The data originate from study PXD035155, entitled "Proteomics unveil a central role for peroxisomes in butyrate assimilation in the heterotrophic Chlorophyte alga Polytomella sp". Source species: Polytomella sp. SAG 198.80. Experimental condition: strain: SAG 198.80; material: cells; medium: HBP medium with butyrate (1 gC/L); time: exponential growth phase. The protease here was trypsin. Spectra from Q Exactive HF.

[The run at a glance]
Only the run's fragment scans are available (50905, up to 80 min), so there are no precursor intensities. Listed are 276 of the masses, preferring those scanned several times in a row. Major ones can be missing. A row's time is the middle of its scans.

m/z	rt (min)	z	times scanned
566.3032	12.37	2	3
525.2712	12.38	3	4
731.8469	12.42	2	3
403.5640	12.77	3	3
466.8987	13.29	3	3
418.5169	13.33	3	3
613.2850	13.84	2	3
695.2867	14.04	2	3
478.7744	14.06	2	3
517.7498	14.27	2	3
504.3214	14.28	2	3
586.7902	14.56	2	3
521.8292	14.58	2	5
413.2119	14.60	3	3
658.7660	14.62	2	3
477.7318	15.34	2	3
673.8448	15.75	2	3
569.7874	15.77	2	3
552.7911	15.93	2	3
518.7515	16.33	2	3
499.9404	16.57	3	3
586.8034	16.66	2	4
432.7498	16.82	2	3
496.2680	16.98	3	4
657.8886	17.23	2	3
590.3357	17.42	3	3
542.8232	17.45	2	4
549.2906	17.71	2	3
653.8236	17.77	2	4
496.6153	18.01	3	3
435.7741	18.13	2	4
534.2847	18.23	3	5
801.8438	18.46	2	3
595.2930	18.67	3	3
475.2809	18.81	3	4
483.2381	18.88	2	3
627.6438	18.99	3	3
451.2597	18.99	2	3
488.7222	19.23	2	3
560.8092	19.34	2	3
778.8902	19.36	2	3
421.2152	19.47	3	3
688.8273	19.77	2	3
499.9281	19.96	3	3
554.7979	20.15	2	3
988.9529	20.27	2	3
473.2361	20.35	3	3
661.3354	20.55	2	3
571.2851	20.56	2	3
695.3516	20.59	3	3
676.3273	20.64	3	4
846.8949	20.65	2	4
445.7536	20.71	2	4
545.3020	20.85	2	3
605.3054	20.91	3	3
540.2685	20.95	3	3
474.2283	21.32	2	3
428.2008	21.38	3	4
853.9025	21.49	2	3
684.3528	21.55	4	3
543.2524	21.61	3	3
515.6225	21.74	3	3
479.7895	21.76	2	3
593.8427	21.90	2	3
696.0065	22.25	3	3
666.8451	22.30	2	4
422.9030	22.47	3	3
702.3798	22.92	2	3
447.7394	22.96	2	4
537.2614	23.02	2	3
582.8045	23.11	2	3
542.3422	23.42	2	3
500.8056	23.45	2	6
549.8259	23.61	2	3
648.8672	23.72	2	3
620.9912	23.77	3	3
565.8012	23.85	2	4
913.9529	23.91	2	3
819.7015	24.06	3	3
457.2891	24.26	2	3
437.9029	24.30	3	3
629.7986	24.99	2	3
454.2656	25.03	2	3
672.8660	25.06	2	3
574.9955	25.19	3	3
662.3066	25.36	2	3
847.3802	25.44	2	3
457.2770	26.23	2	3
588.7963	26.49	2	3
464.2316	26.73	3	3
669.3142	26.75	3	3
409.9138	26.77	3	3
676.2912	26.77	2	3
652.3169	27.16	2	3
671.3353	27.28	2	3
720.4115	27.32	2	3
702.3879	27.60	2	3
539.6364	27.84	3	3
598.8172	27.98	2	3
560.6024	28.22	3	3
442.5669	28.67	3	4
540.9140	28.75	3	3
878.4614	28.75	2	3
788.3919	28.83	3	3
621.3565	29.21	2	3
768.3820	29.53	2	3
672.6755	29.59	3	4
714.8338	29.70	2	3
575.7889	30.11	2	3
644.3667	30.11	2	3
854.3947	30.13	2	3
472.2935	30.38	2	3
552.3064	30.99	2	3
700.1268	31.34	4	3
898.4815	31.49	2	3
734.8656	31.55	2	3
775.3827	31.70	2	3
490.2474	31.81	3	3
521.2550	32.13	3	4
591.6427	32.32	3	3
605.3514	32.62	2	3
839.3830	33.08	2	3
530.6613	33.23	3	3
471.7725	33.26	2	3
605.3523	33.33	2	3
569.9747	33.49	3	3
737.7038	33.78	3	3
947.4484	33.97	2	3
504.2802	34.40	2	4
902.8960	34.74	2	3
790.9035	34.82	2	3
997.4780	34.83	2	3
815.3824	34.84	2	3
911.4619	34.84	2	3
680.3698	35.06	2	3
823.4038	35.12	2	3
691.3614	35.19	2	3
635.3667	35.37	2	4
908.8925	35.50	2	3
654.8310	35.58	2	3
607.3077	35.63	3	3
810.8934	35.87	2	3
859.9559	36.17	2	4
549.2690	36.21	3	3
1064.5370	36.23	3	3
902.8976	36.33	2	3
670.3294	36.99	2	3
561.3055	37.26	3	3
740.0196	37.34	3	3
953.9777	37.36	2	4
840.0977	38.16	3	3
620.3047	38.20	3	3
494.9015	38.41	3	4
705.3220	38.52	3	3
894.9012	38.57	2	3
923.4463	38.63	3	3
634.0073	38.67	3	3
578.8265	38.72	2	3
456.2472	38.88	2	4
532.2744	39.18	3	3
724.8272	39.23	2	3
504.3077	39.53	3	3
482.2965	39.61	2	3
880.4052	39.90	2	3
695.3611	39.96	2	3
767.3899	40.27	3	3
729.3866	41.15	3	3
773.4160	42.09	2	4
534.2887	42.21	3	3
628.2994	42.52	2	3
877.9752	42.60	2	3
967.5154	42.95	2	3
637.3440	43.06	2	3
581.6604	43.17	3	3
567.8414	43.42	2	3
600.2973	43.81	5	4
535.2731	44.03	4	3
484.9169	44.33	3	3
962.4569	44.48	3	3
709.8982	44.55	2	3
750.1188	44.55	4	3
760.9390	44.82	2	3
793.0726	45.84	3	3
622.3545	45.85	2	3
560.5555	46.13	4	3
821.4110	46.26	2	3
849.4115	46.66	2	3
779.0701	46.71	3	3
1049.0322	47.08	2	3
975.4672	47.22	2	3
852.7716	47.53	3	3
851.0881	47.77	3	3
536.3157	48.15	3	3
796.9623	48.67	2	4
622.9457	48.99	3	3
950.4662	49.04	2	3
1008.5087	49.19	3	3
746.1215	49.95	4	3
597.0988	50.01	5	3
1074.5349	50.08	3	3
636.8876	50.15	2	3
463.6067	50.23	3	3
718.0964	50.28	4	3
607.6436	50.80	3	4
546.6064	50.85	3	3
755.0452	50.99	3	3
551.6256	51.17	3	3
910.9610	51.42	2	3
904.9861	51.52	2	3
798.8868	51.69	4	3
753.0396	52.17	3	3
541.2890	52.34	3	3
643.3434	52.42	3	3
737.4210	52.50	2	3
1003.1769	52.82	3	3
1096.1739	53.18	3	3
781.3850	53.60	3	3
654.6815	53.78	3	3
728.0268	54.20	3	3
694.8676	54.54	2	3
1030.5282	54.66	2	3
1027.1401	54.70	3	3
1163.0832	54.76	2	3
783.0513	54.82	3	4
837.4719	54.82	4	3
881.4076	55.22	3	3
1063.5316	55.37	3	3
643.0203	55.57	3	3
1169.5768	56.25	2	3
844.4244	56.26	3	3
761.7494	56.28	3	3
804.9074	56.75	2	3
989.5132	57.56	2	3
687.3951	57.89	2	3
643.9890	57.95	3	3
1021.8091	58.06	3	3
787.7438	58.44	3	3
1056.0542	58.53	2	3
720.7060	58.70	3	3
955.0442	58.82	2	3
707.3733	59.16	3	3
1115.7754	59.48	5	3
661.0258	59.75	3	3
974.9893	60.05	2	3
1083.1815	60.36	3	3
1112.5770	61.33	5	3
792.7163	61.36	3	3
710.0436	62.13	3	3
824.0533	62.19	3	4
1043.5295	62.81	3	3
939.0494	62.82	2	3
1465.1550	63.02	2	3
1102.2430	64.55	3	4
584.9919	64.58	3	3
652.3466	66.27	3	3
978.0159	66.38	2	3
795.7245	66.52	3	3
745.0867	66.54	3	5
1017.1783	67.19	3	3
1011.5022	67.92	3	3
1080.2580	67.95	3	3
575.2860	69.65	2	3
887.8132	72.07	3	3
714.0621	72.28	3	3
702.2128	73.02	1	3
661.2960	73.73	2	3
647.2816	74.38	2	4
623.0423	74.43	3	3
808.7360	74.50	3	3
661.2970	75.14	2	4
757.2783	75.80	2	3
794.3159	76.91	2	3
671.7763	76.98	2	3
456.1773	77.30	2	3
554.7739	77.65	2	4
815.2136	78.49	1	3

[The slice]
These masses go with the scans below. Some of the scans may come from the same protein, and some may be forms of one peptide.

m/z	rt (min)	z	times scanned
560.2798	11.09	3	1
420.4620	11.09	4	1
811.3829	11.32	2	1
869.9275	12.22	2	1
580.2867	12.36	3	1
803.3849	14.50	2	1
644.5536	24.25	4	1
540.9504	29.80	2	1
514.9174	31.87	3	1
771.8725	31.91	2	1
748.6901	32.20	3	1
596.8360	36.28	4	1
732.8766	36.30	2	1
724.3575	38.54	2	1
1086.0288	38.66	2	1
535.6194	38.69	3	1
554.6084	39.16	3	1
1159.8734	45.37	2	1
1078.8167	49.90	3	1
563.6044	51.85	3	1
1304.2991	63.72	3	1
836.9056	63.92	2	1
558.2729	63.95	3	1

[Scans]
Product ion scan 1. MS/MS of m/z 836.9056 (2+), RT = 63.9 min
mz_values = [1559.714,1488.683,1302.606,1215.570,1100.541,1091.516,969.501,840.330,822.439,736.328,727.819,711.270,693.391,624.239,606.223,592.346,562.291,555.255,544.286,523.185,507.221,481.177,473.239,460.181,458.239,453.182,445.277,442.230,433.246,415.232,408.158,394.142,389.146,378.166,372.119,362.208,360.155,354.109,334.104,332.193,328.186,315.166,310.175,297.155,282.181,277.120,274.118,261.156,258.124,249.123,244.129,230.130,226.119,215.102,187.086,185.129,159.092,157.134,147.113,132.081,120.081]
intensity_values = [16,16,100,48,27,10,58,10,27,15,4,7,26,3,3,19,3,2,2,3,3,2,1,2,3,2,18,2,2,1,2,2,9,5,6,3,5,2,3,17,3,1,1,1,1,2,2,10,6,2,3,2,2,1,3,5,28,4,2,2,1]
Assignment: IAWSDMFETFLANK (0.99)
From: 2-oxoglutarate dehydrogenase, mitochondrial (PPAR00522_LOCUS21743, A0A7S0YTI5, Polytomella parva)
Assignments: 147.113 (y(1)) | 261.156 (y(2)) | 332.193 (y(3)) | 445.277 (y(4)) | 592.346 (y(5)) | 693.391 (y(6)) | 822.439 (y(7)) | 969.501 (y(8)) | 1100.541 (y(9)) | 1215.570 (y(10)) | 1302.606 (y(11)) | 1488.683 (y(12)) | 1559.714 (y(13)) | 185.129 (b(2)) | 458.239 (b(4)) | 244.129 (y(2)-NH3) | 315.166 (y(3)-NH3) | 736.328 (y(12)-NH3^2) | 555.255 (b(5)-H2O) | 157.134 (a(2)) | 230.130 (internal AW-CO) | 249.123 (internal TF) | 258.124 (internal AW) | 274.118 (internal WS) | 277.120 (internal FE) | 334.104 (internal SDM) | 360.155 (internal FET-H2O) | 362.208 (internal TFL) | 378.166 (internal FET) | 389.146 (internal WSD) | 394.142 (internal DMF) | 408.158 (internal MFE) | 433.246 (internal TFLA) | 460.181 (internal AWSD) | 481.177 (internal SDMF) | 523.185 (internal DMFE) | 120.081 (Imm-F) | 159.092 (Imm-W)

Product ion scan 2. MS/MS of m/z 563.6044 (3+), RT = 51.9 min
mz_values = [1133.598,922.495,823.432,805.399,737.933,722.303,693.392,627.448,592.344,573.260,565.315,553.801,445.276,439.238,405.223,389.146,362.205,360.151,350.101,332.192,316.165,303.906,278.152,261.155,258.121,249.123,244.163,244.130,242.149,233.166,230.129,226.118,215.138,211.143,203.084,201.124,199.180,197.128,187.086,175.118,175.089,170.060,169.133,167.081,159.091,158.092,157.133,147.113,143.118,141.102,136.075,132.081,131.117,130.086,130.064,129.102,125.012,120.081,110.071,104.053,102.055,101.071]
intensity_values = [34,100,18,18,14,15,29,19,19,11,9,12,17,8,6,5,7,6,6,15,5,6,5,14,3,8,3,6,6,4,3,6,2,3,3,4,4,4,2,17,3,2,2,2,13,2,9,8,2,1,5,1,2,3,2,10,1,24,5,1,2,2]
Compared with scan 1, the neutral mass is about 15.99 Da heavier. The peaks in common include that scan's y(1), y(2), y(3), y(4), y(5) and y(6).
Assignment: IAWSDM[+15.9949]FETFLANK (0.99)
From: 2-oxoglutarate dehydrogenase, mitochondrial (PPAR00522_LOCUS21743, A0A7S0YTI5, Polytomella parva)
Assignments: 147.113 (y(1)) | 261.155 (y(2)) | 332.192 (y(3)) | 445.276 (y(4)) | 592.344 (y(5)) | 693.392 (y(6)) | 573.260 (b(5)) | 129.102 (y(1)-H2O) | 130.086 (y(1)-NH3) | 244.130 (y(2)-NH3) | 157.133 (a(2)) | 350.101 (internal SDM[+15.9949]) | 362.205 (internal TFL) | 389.146 (internal WSD) | 102.055 (Imm-E) | 104.053 (Imm-M) | 120.081 (Imm-F) | 159.091 (Imm-W)

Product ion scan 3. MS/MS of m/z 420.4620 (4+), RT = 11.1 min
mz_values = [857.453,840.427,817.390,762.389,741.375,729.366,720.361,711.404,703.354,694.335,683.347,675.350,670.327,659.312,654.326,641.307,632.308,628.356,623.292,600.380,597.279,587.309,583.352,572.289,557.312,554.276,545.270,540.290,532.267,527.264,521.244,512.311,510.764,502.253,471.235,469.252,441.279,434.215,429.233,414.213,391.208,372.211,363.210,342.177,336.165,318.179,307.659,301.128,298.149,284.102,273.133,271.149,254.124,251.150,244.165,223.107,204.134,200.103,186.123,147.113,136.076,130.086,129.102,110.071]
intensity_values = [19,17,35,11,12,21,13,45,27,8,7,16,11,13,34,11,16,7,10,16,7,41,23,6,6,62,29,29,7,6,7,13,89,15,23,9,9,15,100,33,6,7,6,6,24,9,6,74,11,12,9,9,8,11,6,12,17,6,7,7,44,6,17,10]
Assignment: YHLGTSYNRPTANGK (0.99)
From: 2-oxoglutarate dehydrogenase, mitochondrial (PPAR00522_LOCUS21743, A0A7S0YTI5, Polytomella parva)
Assignments: 147.113 (y(1)) | 204.134 (y(2)) | 318.179 (y(3)) | 587.309 (y(6)) | 372.211 (y(7)^2) | 857.453 (y(8)) | 429.233 (y(8)^2) | 510.764 (y(9)^2) | 554.276 (y(10)^2) | 301.128 (b(2)) | 414.213 (b(3)) | 471.235 (b(4)) | 572.289 (b(5)) | 659.312 (b(6)) | 129.102 (y(1)-H2O) | 130.086 (y(1)-NH3) | 186.123 (y(2)-H2O) | 363.210 (y(7)-H2O^2) | 840.427 (y(8)-NH3) | 502.253 (y(9)-NH3^2) | 545.270 (y(10)-H2O^2) | 641.307 (b(6)-H2O) | 273.133 (a(2)) | 251.150 (internal HL) | 271.149 (internal NR) | 434.215 (internal YNR) | 469.252 (internal NRPT) | 521.244 (internal SYNR) | 110.071 (Imm-H) | 136.076 (Imm-Y)

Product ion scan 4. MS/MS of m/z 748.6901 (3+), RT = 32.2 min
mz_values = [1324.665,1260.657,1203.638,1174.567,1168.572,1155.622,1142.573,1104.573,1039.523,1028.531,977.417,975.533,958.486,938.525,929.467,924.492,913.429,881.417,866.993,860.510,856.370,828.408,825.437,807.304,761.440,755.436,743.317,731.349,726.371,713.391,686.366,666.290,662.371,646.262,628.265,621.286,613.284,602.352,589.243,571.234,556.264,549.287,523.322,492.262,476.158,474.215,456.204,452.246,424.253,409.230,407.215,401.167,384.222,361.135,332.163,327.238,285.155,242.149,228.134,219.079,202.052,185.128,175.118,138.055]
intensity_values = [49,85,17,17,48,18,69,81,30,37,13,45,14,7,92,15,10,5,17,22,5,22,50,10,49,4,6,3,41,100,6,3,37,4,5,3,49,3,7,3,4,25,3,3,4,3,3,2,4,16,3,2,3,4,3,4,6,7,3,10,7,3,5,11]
Assignment: AM[+15.9949]IDSSADLGVEDVVIGM[+15.9949]PHR (0.99)
From: 2-oxoglutarate dehydrogenase, mitochondrial (PPAR00522_LOCUS21743, A0A7S0YTI5, Polytomella parva)
Assignments: 175.118 (y(1)) | 409.230 (y(3)) | 556.264 (y(4)) | 613.284 (y(5)) | 726.371 (y(6)) | 825.437 (y(7)) | 1039.523 (y(9)) | 1168.572 (y(10)) | 1324.665 (y(12)) | 219.079 (b(2)) | 332.163 (b(3)) | 977.417 (b(10)) | 549.287 (y(5)-CH4SO) | 662.371 (y(6)-CH4SO) | 761.440 (y(7)-CH4SO) | 860.510 (y(8)-CH4SO) | 975.533 (y(9)-CH4SO) | 1104.573 (y(10)-CH4SO) | 1203.638 (y(11)-CH4SO) | 1260.657 (y(12)-CH4SO) | 743.317 (b(8)-CH4SO) | 361.135 (internal DSSA) | 401.167 (internal GVED)

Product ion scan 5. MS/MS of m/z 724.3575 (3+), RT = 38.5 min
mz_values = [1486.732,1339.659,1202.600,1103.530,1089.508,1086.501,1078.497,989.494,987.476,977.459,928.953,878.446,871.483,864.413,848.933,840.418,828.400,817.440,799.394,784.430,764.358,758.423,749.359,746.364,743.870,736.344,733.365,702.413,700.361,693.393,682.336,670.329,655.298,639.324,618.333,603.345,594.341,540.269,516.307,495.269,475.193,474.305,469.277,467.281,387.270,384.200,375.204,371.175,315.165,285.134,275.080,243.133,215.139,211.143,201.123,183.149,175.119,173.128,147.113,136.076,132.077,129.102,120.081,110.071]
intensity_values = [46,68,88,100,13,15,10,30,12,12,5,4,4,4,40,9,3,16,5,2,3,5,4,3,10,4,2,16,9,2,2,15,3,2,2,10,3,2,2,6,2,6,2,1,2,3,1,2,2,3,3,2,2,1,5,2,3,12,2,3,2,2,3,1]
Assignment: SLNC[+57.0215]PIFHVNGDDVESVIR (0.99)
From: 2-oxoglutarate dehydrogenase, mitochondrial (PPAR00522_LOCUS21743, A0A7S0YTI5, Polytomella parva)
Assignments: 175.119 (y(1)) | 387.270 (y(3)) | 474.305 (y(4)) | 603.345 (y(5)) | 702.413 (y(6)) | 817.440 (y(7)) | 989.494 (y(9)) | 1103.530 (y(10)) | 1202.600 (y(11)) | 1339.659 (y(12)) | 670.329 (y(12)^2) | 1486.732 (y(13)) | 743.870 (y(13)^2) | 848.933 (y(15)^2) | 928.953 (y(16)^2) | 201.123 (b(2)) | 315.165 (b(3)) | 475.193 (b(4)) | 1086.501 (y(10)-NH3) | 840.418 (y(15)-NH3^2) | 977.459 (y(17)-NH3^2) | 173.128 (a(2)) | 183.149 (internal PI-CO) | 211.143 (internal PI) | 275.080 (internal NC[+57.0215]) | 285.134 (internal FH) | 371.175 (internal C[+57.0215]PI) | 384.200 (internal FHV) | 495.269 (internal PIFH) | 594.341 (internal PIFHV) | 110.071 (Imm-H) | 120.081 (Imm-F)

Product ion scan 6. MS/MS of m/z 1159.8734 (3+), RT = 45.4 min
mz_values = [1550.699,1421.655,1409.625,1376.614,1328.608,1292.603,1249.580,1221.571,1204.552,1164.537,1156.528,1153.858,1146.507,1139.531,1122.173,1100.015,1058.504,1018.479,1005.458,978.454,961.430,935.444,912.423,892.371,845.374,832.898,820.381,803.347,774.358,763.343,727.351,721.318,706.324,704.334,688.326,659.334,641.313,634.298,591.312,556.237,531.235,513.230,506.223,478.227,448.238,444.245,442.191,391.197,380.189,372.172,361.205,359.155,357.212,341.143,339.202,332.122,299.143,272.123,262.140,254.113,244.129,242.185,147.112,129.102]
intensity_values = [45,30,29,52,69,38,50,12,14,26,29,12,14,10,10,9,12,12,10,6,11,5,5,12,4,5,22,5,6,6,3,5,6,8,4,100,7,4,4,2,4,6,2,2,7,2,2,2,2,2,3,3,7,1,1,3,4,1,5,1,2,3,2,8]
Assignment: LKDSFNDGTSVNYLEELEEAYRQDPNSVDK isolated at M+2 (0.99)
From: 2-oxoglutarate dehydrogenase, mitochondrial (PPAR00522_LOCUS21743, A0A7S0YTI5, Polytomella parva)
Assignments: 147.112 (y(1)) | 262.140 (y(2)) | 361.205 (y(3)) | 448.238 (y(4)) | 659.334 (y(6)) | 774.358 (y(7)) | 1058.504 (y(9)) | 1221.571 (y(10)) | 1292.603 (y(11)) | 1421.655 (y(12)) | 1550.699 (y(13)) | 961.430 (y(16)^2) | 1156.528 (y(19)^2) | 1249.580 (y(21)^2) | 1328.608 (y(23)^2) | 242.185 (b(2)) | 357.212 (b(3)) | 444.245 (b(4)) | 591.312 (b(5)) | 820.381 (b(7)) | 978.454 (b(9)) | 1164.537 (b(11)) | 721.318 (b(13)^2) | 129.102 (y(1)-H2O) | 244.129 (y(2)-H2O) | 641.313 (y(6)-H2O) | 1204.552 (y(10)-NH3) | 339.202 (b(3)-H2O) | 688.326 (b(6)-NH3) | 803.347 (b(7)-NH3) | 341.143 (internal QDP) | 372.172 (internal LEE) | 391.197 (internal NYL) | 478.227 (internal KDSF) | 513.230 (internal PNSVD)

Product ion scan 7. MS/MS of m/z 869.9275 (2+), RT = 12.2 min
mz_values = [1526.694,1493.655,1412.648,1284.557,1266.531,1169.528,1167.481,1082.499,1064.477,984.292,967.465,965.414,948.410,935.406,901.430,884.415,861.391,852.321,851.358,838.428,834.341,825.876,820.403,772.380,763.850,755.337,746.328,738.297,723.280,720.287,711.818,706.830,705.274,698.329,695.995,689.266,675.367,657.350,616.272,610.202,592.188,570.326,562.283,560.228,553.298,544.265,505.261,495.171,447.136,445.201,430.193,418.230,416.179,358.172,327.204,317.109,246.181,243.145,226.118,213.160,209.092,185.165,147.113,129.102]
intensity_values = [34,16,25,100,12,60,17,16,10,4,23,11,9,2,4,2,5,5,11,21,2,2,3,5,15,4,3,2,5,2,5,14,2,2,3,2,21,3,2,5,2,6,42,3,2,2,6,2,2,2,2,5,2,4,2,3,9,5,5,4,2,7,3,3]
Assignment: VINKDSDEYIGSGDVK (0.99)
From: 2-oxoglutarate dehydrogenase, mitochondrial (PPAR00522_LOCUS21743, A0A7S0YTI5, Polytomella parva)
Assignments: 147.113 (y(1)) | 246.181 (y(2)) | 418.230 (y(4)) | 505.261 (y(5)) | 562.283 (y(6)) | 675.367 (y(7)) | 838.428 (y(8)) | 967.465 (y(9)) | 1082.499 (y(10)) | 1169.528 (y(11)) | 1284.557 (y(12)) | 1412.648 (y(13)) | 706.830 (y(13)^2) | 1526.694 (y(14)) | 763.850 (y(14)^2) | 820.403 (y(15)^2) | 213.160 (b(2)) | 327.204 (b(3)) | 570.326 (b(5)) | 657.350 (b(6)) | 772.380 (b(7)) | 901.430 (b(8)) | 1064.477 (b(9)) | 1493.655 (b(14)) | 129.102 (y(1)-H2O) | 544.265 (y(6)-H2O) | 1266.531 (y(12)-H2O) | 755.337 (y(14)-NH3^2) | 553.298 (b(5)-NH3) | 185.165 (a(2)) | 243.145 (internal NK) | 317.109 (internal GSGD) | 358.172 (internal NKD) | 445.201 (internal NKDS) | 447.136 (internal DSDE) | 495.171 (internal SDEY)

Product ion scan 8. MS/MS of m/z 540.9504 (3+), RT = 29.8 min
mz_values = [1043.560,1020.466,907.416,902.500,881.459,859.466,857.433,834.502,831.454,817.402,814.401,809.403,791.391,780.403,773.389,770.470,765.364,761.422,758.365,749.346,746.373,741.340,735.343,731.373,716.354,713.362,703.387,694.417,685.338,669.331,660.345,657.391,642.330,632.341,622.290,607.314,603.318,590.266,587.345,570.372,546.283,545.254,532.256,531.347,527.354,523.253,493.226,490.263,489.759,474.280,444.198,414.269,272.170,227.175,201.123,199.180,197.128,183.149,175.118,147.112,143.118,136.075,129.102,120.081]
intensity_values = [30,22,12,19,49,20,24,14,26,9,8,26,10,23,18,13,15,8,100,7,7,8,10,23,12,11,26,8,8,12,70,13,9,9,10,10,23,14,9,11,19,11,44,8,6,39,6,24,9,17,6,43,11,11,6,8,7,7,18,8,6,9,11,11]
Assignment: RFGLEGAESM[+15.9949]IPGIK (0.99)
From: 2-oxoglutarate dehydrogenase, mitochondrial (PPAR00522_LOCUS21743, A0A7S0YTI5, Polytomella parva)
Assignments: 147.112 (y(1)) | 414.269 (y(4)) | 527.354 (y(5)) | 761.422 (y(7)) | 474.280 (b(4)) | 603.318 (b(5)) | 660.345 (b(6)) | 731.373 (b(7)) | 129.102 (y(1)-H2O) | 642.330 (b(6)-H2O) | 713.362 (b(7)-H2O) | 703.387 (a(7)) | 120.081 (Imm-F)

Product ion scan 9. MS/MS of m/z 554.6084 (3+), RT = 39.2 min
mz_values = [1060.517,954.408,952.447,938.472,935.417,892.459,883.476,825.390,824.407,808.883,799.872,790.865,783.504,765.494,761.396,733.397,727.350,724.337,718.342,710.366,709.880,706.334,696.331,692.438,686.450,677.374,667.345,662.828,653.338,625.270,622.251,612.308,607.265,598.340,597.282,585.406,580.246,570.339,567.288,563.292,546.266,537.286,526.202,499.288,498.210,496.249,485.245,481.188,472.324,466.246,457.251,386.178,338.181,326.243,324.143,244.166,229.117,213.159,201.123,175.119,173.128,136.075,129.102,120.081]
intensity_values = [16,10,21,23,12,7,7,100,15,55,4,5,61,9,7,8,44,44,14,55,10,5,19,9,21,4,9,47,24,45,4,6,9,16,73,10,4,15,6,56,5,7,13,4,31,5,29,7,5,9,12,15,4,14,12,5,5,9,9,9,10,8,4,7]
Assignment: WHSDVVIDIVC[+57.0215]YR (0.99)
From: 2-oxoglutarate dehydrogenase, mitochondrial (PPAR00522_LOCUS21743, A0A7S0YTI5, Polytomella parva)
Assignments: 175.119 (y(1)) | 338.181 (y(2)) | 498.210 (y(3)) | 597.282 (y(4)) | 710.366 (y(5)) | 825.390 (y(6)) | 938.472 (y(7)) | 324.143 (b(2)) | 526.202 (b(4)) | 625.270 (b(5)) | 724.337 (b(6)) | 952.447 (b(8)) | 481.188 (y(3)-NH3) | 580.246 (y(4)-NH3) | 607.265 (b(5)-H2O) | 706.334 (b(6)-H2O) | 201.123 (internal ID-CO) | 213.159 (internal VI) | 229.117 (internal ID) | 136.075 (Imm-Y)

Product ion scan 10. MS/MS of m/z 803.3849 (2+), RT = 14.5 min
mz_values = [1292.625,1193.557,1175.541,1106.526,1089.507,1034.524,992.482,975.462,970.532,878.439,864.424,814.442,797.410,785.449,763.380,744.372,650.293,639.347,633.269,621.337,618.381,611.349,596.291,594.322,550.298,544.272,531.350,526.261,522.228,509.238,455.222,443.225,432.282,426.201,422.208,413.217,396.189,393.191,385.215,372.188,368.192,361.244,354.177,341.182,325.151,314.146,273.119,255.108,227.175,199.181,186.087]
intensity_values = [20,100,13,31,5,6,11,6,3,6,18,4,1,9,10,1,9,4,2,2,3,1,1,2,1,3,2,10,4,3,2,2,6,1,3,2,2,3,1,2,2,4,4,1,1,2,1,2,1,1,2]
Assignment: GAANVSNQTIQESMR (0.99)
From: 2-oxoglutarate dehydrogenase, mitochondrial (PPAR00522_LOCUS21743, A0A7S0YTI5, Polytomella parva)
Assignments: 393.191 (y(3)) | 650.293 (y(5)) | 763.380 (y(6)) | 864.424 (y(7)) | 992.482 (y(8)) | 1106.526 (y(9)) | 1193.557 (y(10)) | 1292.625 (y(11)) | 314.146 (b(4)) | 413.217 (b(5)) | 633.269 (y(5)-NH3) | 975.462 (y(8)-NH3) | 1089.507 (y(9)-NH3) | 1175.541 (y(10)-H2O) | 396.189 (b(5)-NH3) | 186.087 (internal AN) | 372.188 (internal ANVS)

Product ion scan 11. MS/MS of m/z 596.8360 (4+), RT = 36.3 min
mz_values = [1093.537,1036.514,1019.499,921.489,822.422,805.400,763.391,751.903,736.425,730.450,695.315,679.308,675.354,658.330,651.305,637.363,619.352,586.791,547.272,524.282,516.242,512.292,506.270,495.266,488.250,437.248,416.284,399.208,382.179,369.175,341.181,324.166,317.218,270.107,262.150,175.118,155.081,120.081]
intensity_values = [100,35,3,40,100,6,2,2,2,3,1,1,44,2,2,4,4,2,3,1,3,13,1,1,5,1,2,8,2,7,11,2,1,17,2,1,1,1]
Assignment: SVHLSLVANPSHLEAVNTVVLGK (0.90)
From: 2-oxoglutarate dehydrogenase, mitochondrial (PPAR00522_LOCUS21743, A0A7S0YTI5, Polytomella parva)
Assignments: 317.218 (y(3)) | 416.284 (y(4)) | 730.450 (y(7)) | 324.166 (b(3)) | 437.248 (b(4)) | 524.282 (b(5)) | 637.363 (b(6)) | 736.425 (b(7)) | 506.270 (b(5)-H2O) | 619.352 (b(6)-H2O)

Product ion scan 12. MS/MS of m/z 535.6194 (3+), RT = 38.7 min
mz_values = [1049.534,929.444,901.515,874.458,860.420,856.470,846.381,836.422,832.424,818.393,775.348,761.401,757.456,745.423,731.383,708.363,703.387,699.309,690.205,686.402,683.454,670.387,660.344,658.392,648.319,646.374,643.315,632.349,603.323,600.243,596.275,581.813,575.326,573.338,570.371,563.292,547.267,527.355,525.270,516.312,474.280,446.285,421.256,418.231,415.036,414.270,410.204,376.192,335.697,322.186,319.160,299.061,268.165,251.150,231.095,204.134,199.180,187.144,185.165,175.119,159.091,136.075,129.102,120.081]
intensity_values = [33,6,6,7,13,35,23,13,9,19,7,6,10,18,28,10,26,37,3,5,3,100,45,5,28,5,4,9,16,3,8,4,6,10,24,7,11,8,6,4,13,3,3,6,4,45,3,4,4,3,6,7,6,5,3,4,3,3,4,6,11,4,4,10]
Against scan 8, this peptide measures about 15.99 Da lighter. The peaks in common include scan 8's b(4), b(5), b(6), b(7), y(4) and y(5). Shifted by that mass: scan 8's y(7) to 745.423.
Assignment: RFGLEGAESMIPGIK (0.99)
From: 2-oxoglutarate dehydrogenase, mitochondrial (PPAR00522_LOCUS21743, A0A7S0YTI5, Polytomella parva)
Assignments: 414.270 (y(4)) | 527.355 (y(5)) | 658.392 (y(6)) | 745.423 (y(7)) | 874.458 (y(8)) | 474.280 (b(4)) | 603.323 (b(5)) | 660.344 (b(6)) | 731.383 (b(7)) | 860.420 (b(8)) | 129.102 (y(1)-H2O) | 643.315 (b(6)-NH3) | 929.444 (b(9)-H2O) | 446.285 (a(4)) | 575.326 (a(5)) | 632.349 (a(6)) | 703.387 (a(7)) | 832.424 (a(8)) | 268.165 (internal IPG) | 120.081 (Imm-F)

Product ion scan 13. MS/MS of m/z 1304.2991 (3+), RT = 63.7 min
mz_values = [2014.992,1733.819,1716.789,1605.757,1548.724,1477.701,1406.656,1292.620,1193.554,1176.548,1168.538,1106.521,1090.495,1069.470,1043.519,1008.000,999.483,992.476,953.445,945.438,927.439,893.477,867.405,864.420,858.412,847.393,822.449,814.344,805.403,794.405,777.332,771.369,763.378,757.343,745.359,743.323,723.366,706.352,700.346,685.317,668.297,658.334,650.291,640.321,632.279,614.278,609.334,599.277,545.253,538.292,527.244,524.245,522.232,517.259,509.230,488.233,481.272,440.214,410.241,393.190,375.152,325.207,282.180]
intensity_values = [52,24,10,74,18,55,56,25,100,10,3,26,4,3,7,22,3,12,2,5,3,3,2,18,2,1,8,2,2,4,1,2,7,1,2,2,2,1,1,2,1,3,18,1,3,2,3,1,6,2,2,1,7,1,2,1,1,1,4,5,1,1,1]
Compared with scan 10, this peptide measures about 2305.12 Da heavier. The peaks in common include that scan's y(3), y(5), y(6), y(7), y(8), y(9), y(10) and y(11).
Assignment: GISSEAISEAYSAFQQGVAPALQGAANVSNQTIQESMR (0.99)
From: 2-oxoglutarate dehydrogenase, mitochondrial (PPAR00522_LOCUS21743, A0A7S0YTI5, Polytomella parva)
Assignments: 393.190 (y(3)) | 522.232 (y(4)) | 650.291 (y(5)) | 763.378 (y(6)) | 864.420 (y(7)) | 992.476 (y(8)) | 1106.521 (y(9)) | 1193.554 (y(10)) | 1292.620 (y(11)) | 1406.656 (y(12)) | 1477.701 (y(13)) | 1548.724 (y(14)) | 1605.757 (y(15)) | 1733.819 (y(16)) | 867.405 (y(16)^2) | 2014.992 (y(19)) | 1008.000 (y(19)^2) | 1043.519 (y(20)^2) | 545.253 (b(6)) | 658.334 (b(7)) | 745.359 (b(8)) | 945.438 (b(10)) | 632.279 (y(5)-H2O) | 847.393 (y(7)-NH3) | 488.233 (y(8)-NH3^2) | 1716.789 (y(16)-NH3) | 858.412 (y(16)-H2O^2) | 999.483 (y(19)-NH3^2) | 527.244 (b(6)-H2O) | 640.321 (b(7)-H2O) | 927.439 (b(10)-H2O) | 1090.495 (b(11)-H2O) | 517.259 (a(6)) | 282.180 (internal PAL) | 375.152 (internal SSEA) | 410.241 (internal PALQ)

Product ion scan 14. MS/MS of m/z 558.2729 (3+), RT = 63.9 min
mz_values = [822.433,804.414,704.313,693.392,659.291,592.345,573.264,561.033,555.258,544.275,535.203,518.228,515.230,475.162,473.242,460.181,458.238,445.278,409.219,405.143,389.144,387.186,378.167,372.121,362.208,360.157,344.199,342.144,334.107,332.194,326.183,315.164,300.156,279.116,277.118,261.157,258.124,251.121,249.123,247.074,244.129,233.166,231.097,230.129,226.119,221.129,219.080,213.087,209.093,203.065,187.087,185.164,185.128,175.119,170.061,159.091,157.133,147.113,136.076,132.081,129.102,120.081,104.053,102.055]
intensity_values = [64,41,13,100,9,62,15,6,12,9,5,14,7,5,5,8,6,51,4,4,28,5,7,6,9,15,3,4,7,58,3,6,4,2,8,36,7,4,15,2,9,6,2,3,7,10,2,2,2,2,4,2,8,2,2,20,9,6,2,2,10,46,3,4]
The same neutral mass as scan 1, at another charge and at about the same time. Recurring here: that scan's b(4), y(1), y(2), y(3), y(4), y(5), y(6) and y(7).
Assignment: IAWSDMFETFLANK (0.99)
From: 2-oxoglutarate dehydrogenase, mitochondrial (PPAR00522_LOCUS21743, A0A7S0YTI5, Polytomella parva)
Assignments: 147.113 (y(1)) | 261.157 (y(2)) | 332.194 (y(3)) | 445.278 (y(4)) | 592.345 (y(5)) | 693.392 (y(6)) | 822.433 (y(7)) | 185.128 (b(2)) | 458.238 (b(4)) | 573.264 (b(5)) | 704.313 (b(6)) | 129.102 (y(1)-H2O) | 244.129 (y(2)-NH3) | 315.164 (y(3)-NH3) | 804.414 (y(7)-H2O) | 555.258 (b(5)-H2O) | 157.133 (a(2)) | 203.065 (internal SD) | 213.087 (internal ET-H2O) | 219.080 (internal DM-CO) | 221.129 (internal TF-CO) | 230.129 (internal AW-CO) | 231.097 (internal ET) | 247.074 (internal DM) | 249.123 (internal TF) | 251.121 (internal MF-CO) | 258.124 (internal AW) | 277.118 (internal FE) | 279.116 (internal MF) | 334.107 (internal SDM) | 344.199 (internal TFL-H2O) | 360.157 (internal FET-H2O) | 362.208 (internal TFL) | 378.167 (internal FET) | 389.144 (internal WSD) | 460.181 (internal AWSD) | 102.055 (Imm-E) | 104.053 (Imm-M) | 120.081 (Imm-F) | 159.091 (Imm-W)

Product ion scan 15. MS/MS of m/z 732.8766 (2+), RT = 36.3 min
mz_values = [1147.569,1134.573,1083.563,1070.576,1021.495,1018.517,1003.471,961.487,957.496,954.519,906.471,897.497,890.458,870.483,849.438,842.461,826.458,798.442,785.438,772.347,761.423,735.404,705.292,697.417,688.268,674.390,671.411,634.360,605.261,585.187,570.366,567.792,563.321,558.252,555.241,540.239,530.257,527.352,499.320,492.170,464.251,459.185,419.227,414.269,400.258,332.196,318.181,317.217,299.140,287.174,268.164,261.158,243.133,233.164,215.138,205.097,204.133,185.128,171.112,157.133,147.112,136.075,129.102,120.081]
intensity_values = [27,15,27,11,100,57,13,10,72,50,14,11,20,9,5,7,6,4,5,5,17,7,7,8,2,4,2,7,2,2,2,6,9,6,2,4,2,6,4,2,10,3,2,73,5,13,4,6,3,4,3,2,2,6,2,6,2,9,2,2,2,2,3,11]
Compared with scan 8, the neutral mass is about 156.09 Da lighter. Recurring here: scan 8's y(1), y(4), y(5) and y(7). Shifted by that mass: that scan's b(4) to 318.181 (b(3) here).
Assignment: FGLEGAESM[+15.9949]IPGIK (0.99)
From: 2-oxoglutarate dehydrogenase, mitochondrial (PPAR00522_LOCUS21743, A0A7S0YTI5, Polytomella parva)
Assignments: 147.112 (y(1)) | 317.217 (y(3)) | 414.269 (y(4)) | 527.352 (y(5)) | 674.390 (y(6)) | 761.423 (y(7)) | 890.458 (y(8)) | 961.487 (y(9)) | 1018.517 (y(10)) | 1147.569 (y(11)) | 205.097 (b(2)) | 318.181 (b(3)) | 129.102 (y(1)-H2O) | 897.497 (y(9)-CH4SO) | 954.519 (y(10)-CH4SO) | 1083.563 (y(11)-CH4SO) | 268.164 (internal IPG) | 120.081 (Imm-F)

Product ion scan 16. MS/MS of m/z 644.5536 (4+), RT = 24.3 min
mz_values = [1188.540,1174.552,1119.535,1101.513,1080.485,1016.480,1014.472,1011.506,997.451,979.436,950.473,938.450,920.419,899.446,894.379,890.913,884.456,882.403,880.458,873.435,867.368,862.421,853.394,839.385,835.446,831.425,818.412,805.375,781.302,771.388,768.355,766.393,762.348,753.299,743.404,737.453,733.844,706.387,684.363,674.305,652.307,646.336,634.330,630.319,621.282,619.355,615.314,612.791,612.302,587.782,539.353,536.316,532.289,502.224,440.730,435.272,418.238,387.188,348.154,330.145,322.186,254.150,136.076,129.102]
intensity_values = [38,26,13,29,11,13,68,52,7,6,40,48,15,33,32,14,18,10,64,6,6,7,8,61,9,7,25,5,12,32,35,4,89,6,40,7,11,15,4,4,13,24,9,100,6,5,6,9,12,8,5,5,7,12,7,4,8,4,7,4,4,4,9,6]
Assignment: LKETYC[+57.0215]GSIGYEYMHIPDRDK (0.99)
From: 2-oxoglutarate dehydrogenase, mitochondrial (PPAR00522_LOCUS21743, A0A7S0YTI5, Polytomella parva)
Assignments: 418.238 (y(3)) | 630.319 (y(5)) | 743.404 (y(6)) | 880.458 (y(7)) | 440.730 (y(7)^2) | 1011.506 (y(8)) | 1174.552 (y(9)) | 587.782 (y(9)^2) | 652.307 (y(10)^2) | 733.844 (y(11)^2) | 762.348 (y(12)^2) | 862.421 (y(14)^2) | 890.913 (y(15)^2) | 129.102 (y(1)-H2O) | 612.302 (y(5)-H2O) | 853.394 (y(14)-H2O^2) | 882.403 (y(15)-NH3^2) | 136.076 (Imm-Y)

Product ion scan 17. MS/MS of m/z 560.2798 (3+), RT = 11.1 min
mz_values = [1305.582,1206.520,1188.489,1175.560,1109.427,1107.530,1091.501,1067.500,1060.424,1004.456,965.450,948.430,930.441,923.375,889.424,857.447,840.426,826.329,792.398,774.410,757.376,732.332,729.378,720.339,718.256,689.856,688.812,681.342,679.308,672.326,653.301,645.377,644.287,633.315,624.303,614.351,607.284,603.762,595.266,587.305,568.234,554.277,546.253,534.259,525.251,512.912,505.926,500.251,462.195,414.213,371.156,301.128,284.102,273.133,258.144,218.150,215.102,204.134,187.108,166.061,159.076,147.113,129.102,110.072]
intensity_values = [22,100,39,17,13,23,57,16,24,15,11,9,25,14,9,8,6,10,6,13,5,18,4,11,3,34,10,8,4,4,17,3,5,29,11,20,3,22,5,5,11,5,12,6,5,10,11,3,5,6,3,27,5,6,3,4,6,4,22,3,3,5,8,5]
Same neutral mass as scan 3, in a different charge state and at about the same time. The peaks in common include scan 3's b(2), b(3), y(1), y(2), y(8) and y(10)^2.
Assignment: YHLGTSYNRPTANGK (0.99)
From: 2-oxoglutarate dehydrogenase, mitochondrial (PPAR00522_LOCUS21743, A0A7S0YTI5, Polytomella parva)
Assignments: 147.113 (y(1)) | 204.134 (y(2)) | 857.447 (y(8)) | 554.277 (y(10)^2) | 633.315 (y(12)^2) | 689.856 (y(13)^2) | 505.926 (y(14)^3) | 301.128 (b(2)) | 414.213 (b(3)) | 129.102 (y(1)-H2O) | 187.108 (y(2)-NH3) | 840.426 (y(8)-NH3) | 624.303 (y(12)-H2O^2) | 672.326 (b(12)-H2O^2) | 273.133 (a(2)) | 110.072 (Imm-H)

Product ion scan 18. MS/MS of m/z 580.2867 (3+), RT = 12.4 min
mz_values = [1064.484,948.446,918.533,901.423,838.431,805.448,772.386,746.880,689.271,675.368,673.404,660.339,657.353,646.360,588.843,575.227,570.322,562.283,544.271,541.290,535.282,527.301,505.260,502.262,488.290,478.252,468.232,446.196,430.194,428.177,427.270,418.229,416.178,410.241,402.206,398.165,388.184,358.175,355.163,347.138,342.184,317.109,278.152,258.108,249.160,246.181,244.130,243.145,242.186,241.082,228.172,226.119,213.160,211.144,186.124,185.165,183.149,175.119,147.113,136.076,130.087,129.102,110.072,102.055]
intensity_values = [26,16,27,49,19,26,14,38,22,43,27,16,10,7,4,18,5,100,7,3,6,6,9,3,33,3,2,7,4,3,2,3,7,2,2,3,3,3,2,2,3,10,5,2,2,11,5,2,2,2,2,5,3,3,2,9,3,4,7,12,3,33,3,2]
Same neutral mass as scan 7, in a different charge state and at about the same time. Recurring here: that scan's b(9), y(1), y(2), y(4), y(5), y(6), y(7) and y(8).
Assignment: VINKDSDEYIGSGDVK (0.99)
From: 2-oxoglutarate dehydrogenase, mitochondrial (PPAR00522_LOCUS21743, A0A7S0YTI5, Polytomella parva)
Assignments: 147.113 (y(1)) | 246.181 (y(2)) | 418.229 (y(4)) | 505.260 (y(5)) | 562.283 (y(6)) | 675.368 (y(7)) | 838.431 (y(8)) | 213.160 (b(2)) | 570.322 (b(5)) | 657.353 (b(6)) | 772.386 (b(7)) | 901.423 (b(8)) | 1064.484 (b(9)) | 129.102 (y(1)-H2O) | 130.087 (y(1)-NH3) | 228.172 (y(2)-H2O) | 244.130 (y(5)-H2O^2) | 544.271 (y(6)-H2O) | 185.165 (a(2)) | 243.145 (internal NK) | 317.109 (internal GSGD) | 102.055 (Imm-E) | 136.076 (Imm-Y)

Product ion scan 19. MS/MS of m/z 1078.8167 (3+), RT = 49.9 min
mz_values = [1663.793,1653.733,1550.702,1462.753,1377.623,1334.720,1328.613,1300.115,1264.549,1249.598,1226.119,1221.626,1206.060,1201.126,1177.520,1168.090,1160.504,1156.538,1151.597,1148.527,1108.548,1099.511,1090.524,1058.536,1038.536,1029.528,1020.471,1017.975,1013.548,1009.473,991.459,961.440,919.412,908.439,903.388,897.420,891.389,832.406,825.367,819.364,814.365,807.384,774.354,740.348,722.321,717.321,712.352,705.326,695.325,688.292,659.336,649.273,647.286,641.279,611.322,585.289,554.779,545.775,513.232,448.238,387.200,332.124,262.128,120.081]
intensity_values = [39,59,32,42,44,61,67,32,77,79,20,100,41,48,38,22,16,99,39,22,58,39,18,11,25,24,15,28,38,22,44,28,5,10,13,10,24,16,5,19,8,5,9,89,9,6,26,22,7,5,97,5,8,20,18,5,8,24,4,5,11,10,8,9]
Assignment: DSFNDGTSVNYLEELEEAYRQDPNSVDK (0.99)
From: 2-oxoglutarate dehydrogenase, mitochondrial (PPAR00522_LOCUS21743, A0A7S0YTI5, Polytomella parva)
Assignments: 448.238 (y(4)) | 659.336 (y(6)) | 774.354 (y(7)) | 1058.536 (y(9)) | 1550.702 (y(13)) | 1663.793 (y(14)) | 832.406 (y(14)^2) | 961.440 (y(16)^2) | 1017.975 (y(17)^2) | 1099.511 (y(18)^2) | 1156.538 (y(19)^2) | 1206.060 (y(20)^2) | 1249.598 (y(21)^2) | 1300.115 (y(22)^2) | 1328.613 (y(23)^2) | 1009.473 (y(17)-NH3^2) | 1090.524 (y(18)-H2O^2) | 1377.623 (y(24)-NH3^2) | 332.124 (b(3)-H2O) | 513.232 (internal PNSVD) | 120.081 (Imm-F)

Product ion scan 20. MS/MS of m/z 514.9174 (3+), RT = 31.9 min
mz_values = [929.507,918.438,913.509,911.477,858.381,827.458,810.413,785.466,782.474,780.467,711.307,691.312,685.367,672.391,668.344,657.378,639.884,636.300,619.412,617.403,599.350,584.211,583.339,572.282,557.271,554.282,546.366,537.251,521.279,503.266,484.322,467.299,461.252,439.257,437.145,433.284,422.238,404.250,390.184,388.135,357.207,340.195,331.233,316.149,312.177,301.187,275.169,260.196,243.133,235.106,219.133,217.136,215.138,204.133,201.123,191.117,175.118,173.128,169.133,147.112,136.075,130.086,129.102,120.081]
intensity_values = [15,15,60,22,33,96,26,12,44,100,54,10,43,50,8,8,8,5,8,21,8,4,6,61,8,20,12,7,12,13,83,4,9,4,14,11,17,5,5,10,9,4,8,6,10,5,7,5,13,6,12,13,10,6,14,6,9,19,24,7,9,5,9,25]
Assignment: KPMSQIFC[+57.0215]EFAGK (0.99)
From: 2-oxoglutarate dehydrogenase, mitochondrial (PPAR00522_LOCUS21743, A0A7S0YTI5, Polytomella parva)
Assignments: 147.112 (y(1)) | 204.133 (y(2)) | 275.169 (y(3)) | 422.238 (y(4)) | 711.307 (y(6)) | 858.381 (y(7)) | 572.282 (b(5)) | 685.367 (b(6)) | 129.102 (y(1)-H2O) | 130.086 (y(1)-NH3) | 668.344 (b(6)-NH3) | 437.145 (internal FC[+57.0215]E) | 557.271 (internal PMSQI) | 584.211 (internal FC[+57.0215]EF) | 120.081 (Imm-F)

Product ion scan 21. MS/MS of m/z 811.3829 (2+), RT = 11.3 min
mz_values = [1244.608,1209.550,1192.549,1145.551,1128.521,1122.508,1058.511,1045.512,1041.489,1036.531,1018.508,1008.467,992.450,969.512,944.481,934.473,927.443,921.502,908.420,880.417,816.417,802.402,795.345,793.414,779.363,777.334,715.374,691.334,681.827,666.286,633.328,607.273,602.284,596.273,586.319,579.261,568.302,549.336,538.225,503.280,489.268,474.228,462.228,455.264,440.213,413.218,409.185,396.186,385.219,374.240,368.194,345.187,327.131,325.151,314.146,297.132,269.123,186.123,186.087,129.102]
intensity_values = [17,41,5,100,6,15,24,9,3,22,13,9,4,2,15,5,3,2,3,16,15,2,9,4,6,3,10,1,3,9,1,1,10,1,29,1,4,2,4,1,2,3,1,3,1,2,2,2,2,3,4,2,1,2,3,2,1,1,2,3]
Relative to scan 10, this peptide measures about 16.00 Da heavier. Shared peaks include scan 10's b(4) and b(5). Moved by the same mass: scan 10's y(3) to 409.185, y(5) to 666.286, y(6) to 779.363, y(7) to 880.417, y(8) to 1008.467.
Assignment: GAANVSNQTIQESM[+15.9949]R (0.99)
From: 2-oxoglutarate dehydrogenase, mitochondrial (PPAR00522_LOCUS21743, A0A7S0YTI5, Polytomella parva)
Assignments: 409.185 (y(3)) | 538.225 (y(4)) | 666.286 (y(5)) | 779.363 (y(6)) | 880.417 (y(7)) | 1008.467 (y(8)) | 1122.508 (y(9)) | 1209.550 (y(10)) | 314.146 (b(4)) | 413.218 (b(5)) | 345.187 (y(3)-CH4SO) | 474.228 (y(4)-CH4SO) | 602.284 (y(5)-CH4SO) | 715.374 (y(6)-CH4SO) | 816.417 (y(7)-CH4SO) | 944.481 (y(8)-CH4SO) | 1145.551 (y(10)-CH4SO) | 396.186 (b(5)-NH3) | 596.273 (b(7)-H2O) | 385.219 (a(5))

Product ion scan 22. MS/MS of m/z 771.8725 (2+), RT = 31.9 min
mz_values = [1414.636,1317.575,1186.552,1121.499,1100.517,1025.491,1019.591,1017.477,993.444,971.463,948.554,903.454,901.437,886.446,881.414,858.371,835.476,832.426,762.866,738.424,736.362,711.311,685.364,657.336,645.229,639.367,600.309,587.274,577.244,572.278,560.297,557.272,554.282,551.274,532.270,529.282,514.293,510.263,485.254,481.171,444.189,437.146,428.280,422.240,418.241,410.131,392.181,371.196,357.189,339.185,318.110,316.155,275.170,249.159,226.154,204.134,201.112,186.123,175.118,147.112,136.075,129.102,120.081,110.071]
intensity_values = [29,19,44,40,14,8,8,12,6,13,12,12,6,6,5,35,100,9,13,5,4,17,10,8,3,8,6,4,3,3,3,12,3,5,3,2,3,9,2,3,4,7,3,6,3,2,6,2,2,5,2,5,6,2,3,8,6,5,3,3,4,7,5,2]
The same neutral mass as scan 20, in a different charge state and at about the same time. The peaks in common include scan 20's b(5), b(6), y(1), y(2), y(3), y(4), y(6) and y(7).
Assignment: KPMSQIFC[+57.0215]EFAGK (0.99)
From: 2-oxoglutarate dehydrogenase, mitochondrial (PPAR00522_LOCUS21743, A0A7S0YTI5, Polytomella parva)
Assignments: 147.112 (y(1)) | 204.134 (y(2)) | 275.170 (y(3)) | 422.240 (y(4)) | 551.274 (y(5)) | 711.311 (y(6)) | 858.371 (y(7)) | 971.463 (y(8)) | 1186.552 (y(10)) | 1317.575 (y(11)) | 1414.636 (y(12)) | 226.154 (b(2)) | 357.189 (b(3)) | 572.278 (b(5)) | 685.364 (b(6)) | 832.426 (b(7)) | 1121.499 (b(9)) | 129.102 (y(1)-H2O) | 186.123 (y(2)-H2O) | 339.185 (b(3)-H2O) | 554.282 (b(5)-H2O) | 762.866 (prec-H2O^2) | 437.146 (internal FC[+57.0215]E) | 444.189 (internal PMSQ) | 557.272 (internal PMSQI) | 120.081 (Imm-F)

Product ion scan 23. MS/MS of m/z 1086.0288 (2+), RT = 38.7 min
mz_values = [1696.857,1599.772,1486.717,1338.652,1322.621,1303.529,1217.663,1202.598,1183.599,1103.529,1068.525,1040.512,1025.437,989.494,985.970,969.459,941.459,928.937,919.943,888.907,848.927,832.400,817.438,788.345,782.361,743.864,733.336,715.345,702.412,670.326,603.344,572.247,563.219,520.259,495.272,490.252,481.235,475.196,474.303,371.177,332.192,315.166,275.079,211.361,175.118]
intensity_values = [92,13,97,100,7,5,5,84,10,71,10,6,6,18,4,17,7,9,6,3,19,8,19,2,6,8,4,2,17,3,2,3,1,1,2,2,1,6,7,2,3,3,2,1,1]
Same neutral mass as scan 5, at another charge and at about the same time. The peaks in common include scan 5's y(7), y(9), y(10), y(11), y(12)^2, y(13), y(13)^2 and y(15)^2.
Assignment: SLNC[+57.0215]PIFHVNGDDVESVIR (0.99)
From: 2-oxoglutarate dehydrogenase, mitochondrial (PPAR00522_LOCUS21743, A0A7S0YTI5, Polytomella parva)
Assignments: 175.118 (y(1)) | 474.303 (y(4)) | 603.344 (y(5)) | 702.412 (y(6)) | 817.438 (y(7)) | 989.494 (y(9)) | 1103.529 (y(10)) | 1202.598 (y(11)) | 670.326 (y(12)^2) | 1486.717 (y(13)) | 743.864 (y(13)^2) | 1696.857 (y(15)) | 848.927 (y(15)^2) | 985.970 (y(17)^2) | 315.166 (b(3)) | 475.196 (b(4)) | 572.247 (b(5)) | 832.400 (b(7)) | 969.459 (b(8)) | 1068.525 (b(9)) | 1322.621 (y(12)-NH3) | 919.943 (y(16)-H2O^2) | 941.459 (a(8)) | 275.079 (internal NC[+57.0215]) | 371.177 (internal C[+57.0215]PI) | 495.272 (internal PIFH)

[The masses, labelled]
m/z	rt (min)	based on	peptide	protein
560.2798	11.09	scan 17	YHLGTSYNRPTANGK	2-oxoglutarate dehydrogenase, mitochondrial (A0A7S0YTI5)
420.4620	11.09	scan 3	YHLGTSYNRPTANGK	2-oxoglutarate dehydrogenase, mitochondrial (A0A7S0YTI5)
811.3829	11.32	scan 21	GAANVSNQTIQESM[+15.9949]R	2-oxoglutarate dehydrogenase, mitochondrial (A0A7S0YTI5)
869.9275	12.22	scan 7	VINKDSDEYIGSGDVK	2-oxoglutarate dehydrogenase, mitochondrial (A0A7S0YTI5)
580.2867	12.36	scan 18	VINKDSDEYIGSGDVK	2-oxoglutarate dehydrogenase, mitochondrial (A0A7S0YTI5)
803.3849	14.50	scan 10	GAANVSNQTIQESMR	2-oxoglutarate dehydrogenase, mitochondrial (A0A7S0YTI5)
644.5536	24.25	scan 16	LKETYC[+57.0215]GSIGYEYMHIPDRDK	2-oxoglutarate dehydrogenase, mitochondrial (A0A7S0YTI5)
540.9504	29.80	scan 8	RFGLEGAESM[+15.9949]IPGIK	2-oxoglutarate dehydrogenase, mitochondrial (A0A7S0YTI5)
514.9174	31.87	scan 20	KPMSQIFC[+57.0215]EFAGK	2-oxoglutarate dehydrogenase, mitochondrial (A0A7S0YTI5)
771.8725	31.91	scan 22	KPMSQIFC[+57.0215]EFAGK	2-oxoglutarate dehydrogenase, mitochondrial (A0A7S0YTI5)
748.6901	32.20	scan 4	AM[+15.9949]IDSSADLGVEDVVIGM[+15.9949]PHR	2-oxoglutarate dehydrogenase, mitochondrial (A0A7S0YTI5)
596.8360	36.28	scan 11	SVHLSLVANPSHLEAVNTVVLGK	2-oxoglutarate dehydrogenase, mitochondrial (A0A7S0YTI5)
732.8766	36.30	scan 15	FGLEGAESM[+15.9949]IPGIK	2-oxoglutarate dehydrogenase, mitochondrial (A0A7S0YTI5)
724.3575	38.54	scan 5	SLNC[+57.0215]PIFHVNGDDVESVIR	2-oxoglutarate dehydrogenase, mitochondrial (A0A7S0YTI5)
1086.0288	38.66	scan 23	SLNC[+57.0215]PIFHVNGDDVESVIR	2-oxoglutarate dehydrogenase, mitochondrial (A0A7S0YTI5)
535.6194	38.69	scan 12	RFGLEGAESMIPGIK	2-oxoglutarate dehydrogenase, mitochondrial (A0A7S0YTI5)
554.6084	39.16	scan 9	WHSDVVIDIVC[+57.0215]YR	2-oxoglutarate dehydrogenase, mitochondrial (A0A7S0YTI5)
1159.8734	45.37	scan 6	LKDSFNDGTSVNYLEELEEAYRQDPNSVDK isolated at M+2	2-oxoglutarate dehydrogenase, mitochondrial (A0A7S0YTI5)
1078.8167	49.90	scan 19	DSFNDGTSVNYLEELEEAYRQDPNSVDK	2-oxoglutarate dehydrogenase, mitochondrial (A0A7S0YTI5)
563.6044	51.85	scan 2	IAWSDM[+15.9949]FETFLANK	2-oxoglutarate dehydrogenase, mitochondrial (A0A7S0YTI5)
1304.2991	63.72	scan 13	GISSEAISEAYSAFQQGVAPALQGAANVSNQTIQESMR	2-oxoglutarate dehydrogenase, mitochondrial (A0A7S0YTI5)
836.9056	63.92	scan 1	IAWSDMFETFLANK	2-oxoglutarate dehydrogenase, mitochondrial (A0A7S0YTI5)
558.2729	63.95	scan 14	IAWSDMFETFLANK	2-oxoglutarate dehydrogenase, mitochondrial (A0A7S0YTI5)

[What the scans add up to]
- Scans 1, 2, 3, 4, 5, 6, 7, 8, 9, 10, 11, 12, 13, 14, 15, 16, 17, 18, 19, 20, 21, 22 and 23: 15 peptides of 2-oxoglutarate dehydrogenase, mitochondrial (PPAR00522_LOCUS21743, A0A7S0YTI5, Polytomella parva). These scans cover residues 40-69, 81-118, 193-213, 241-254, 260-295, 307-373, 453-471 and 483-495 of its 1027 residues.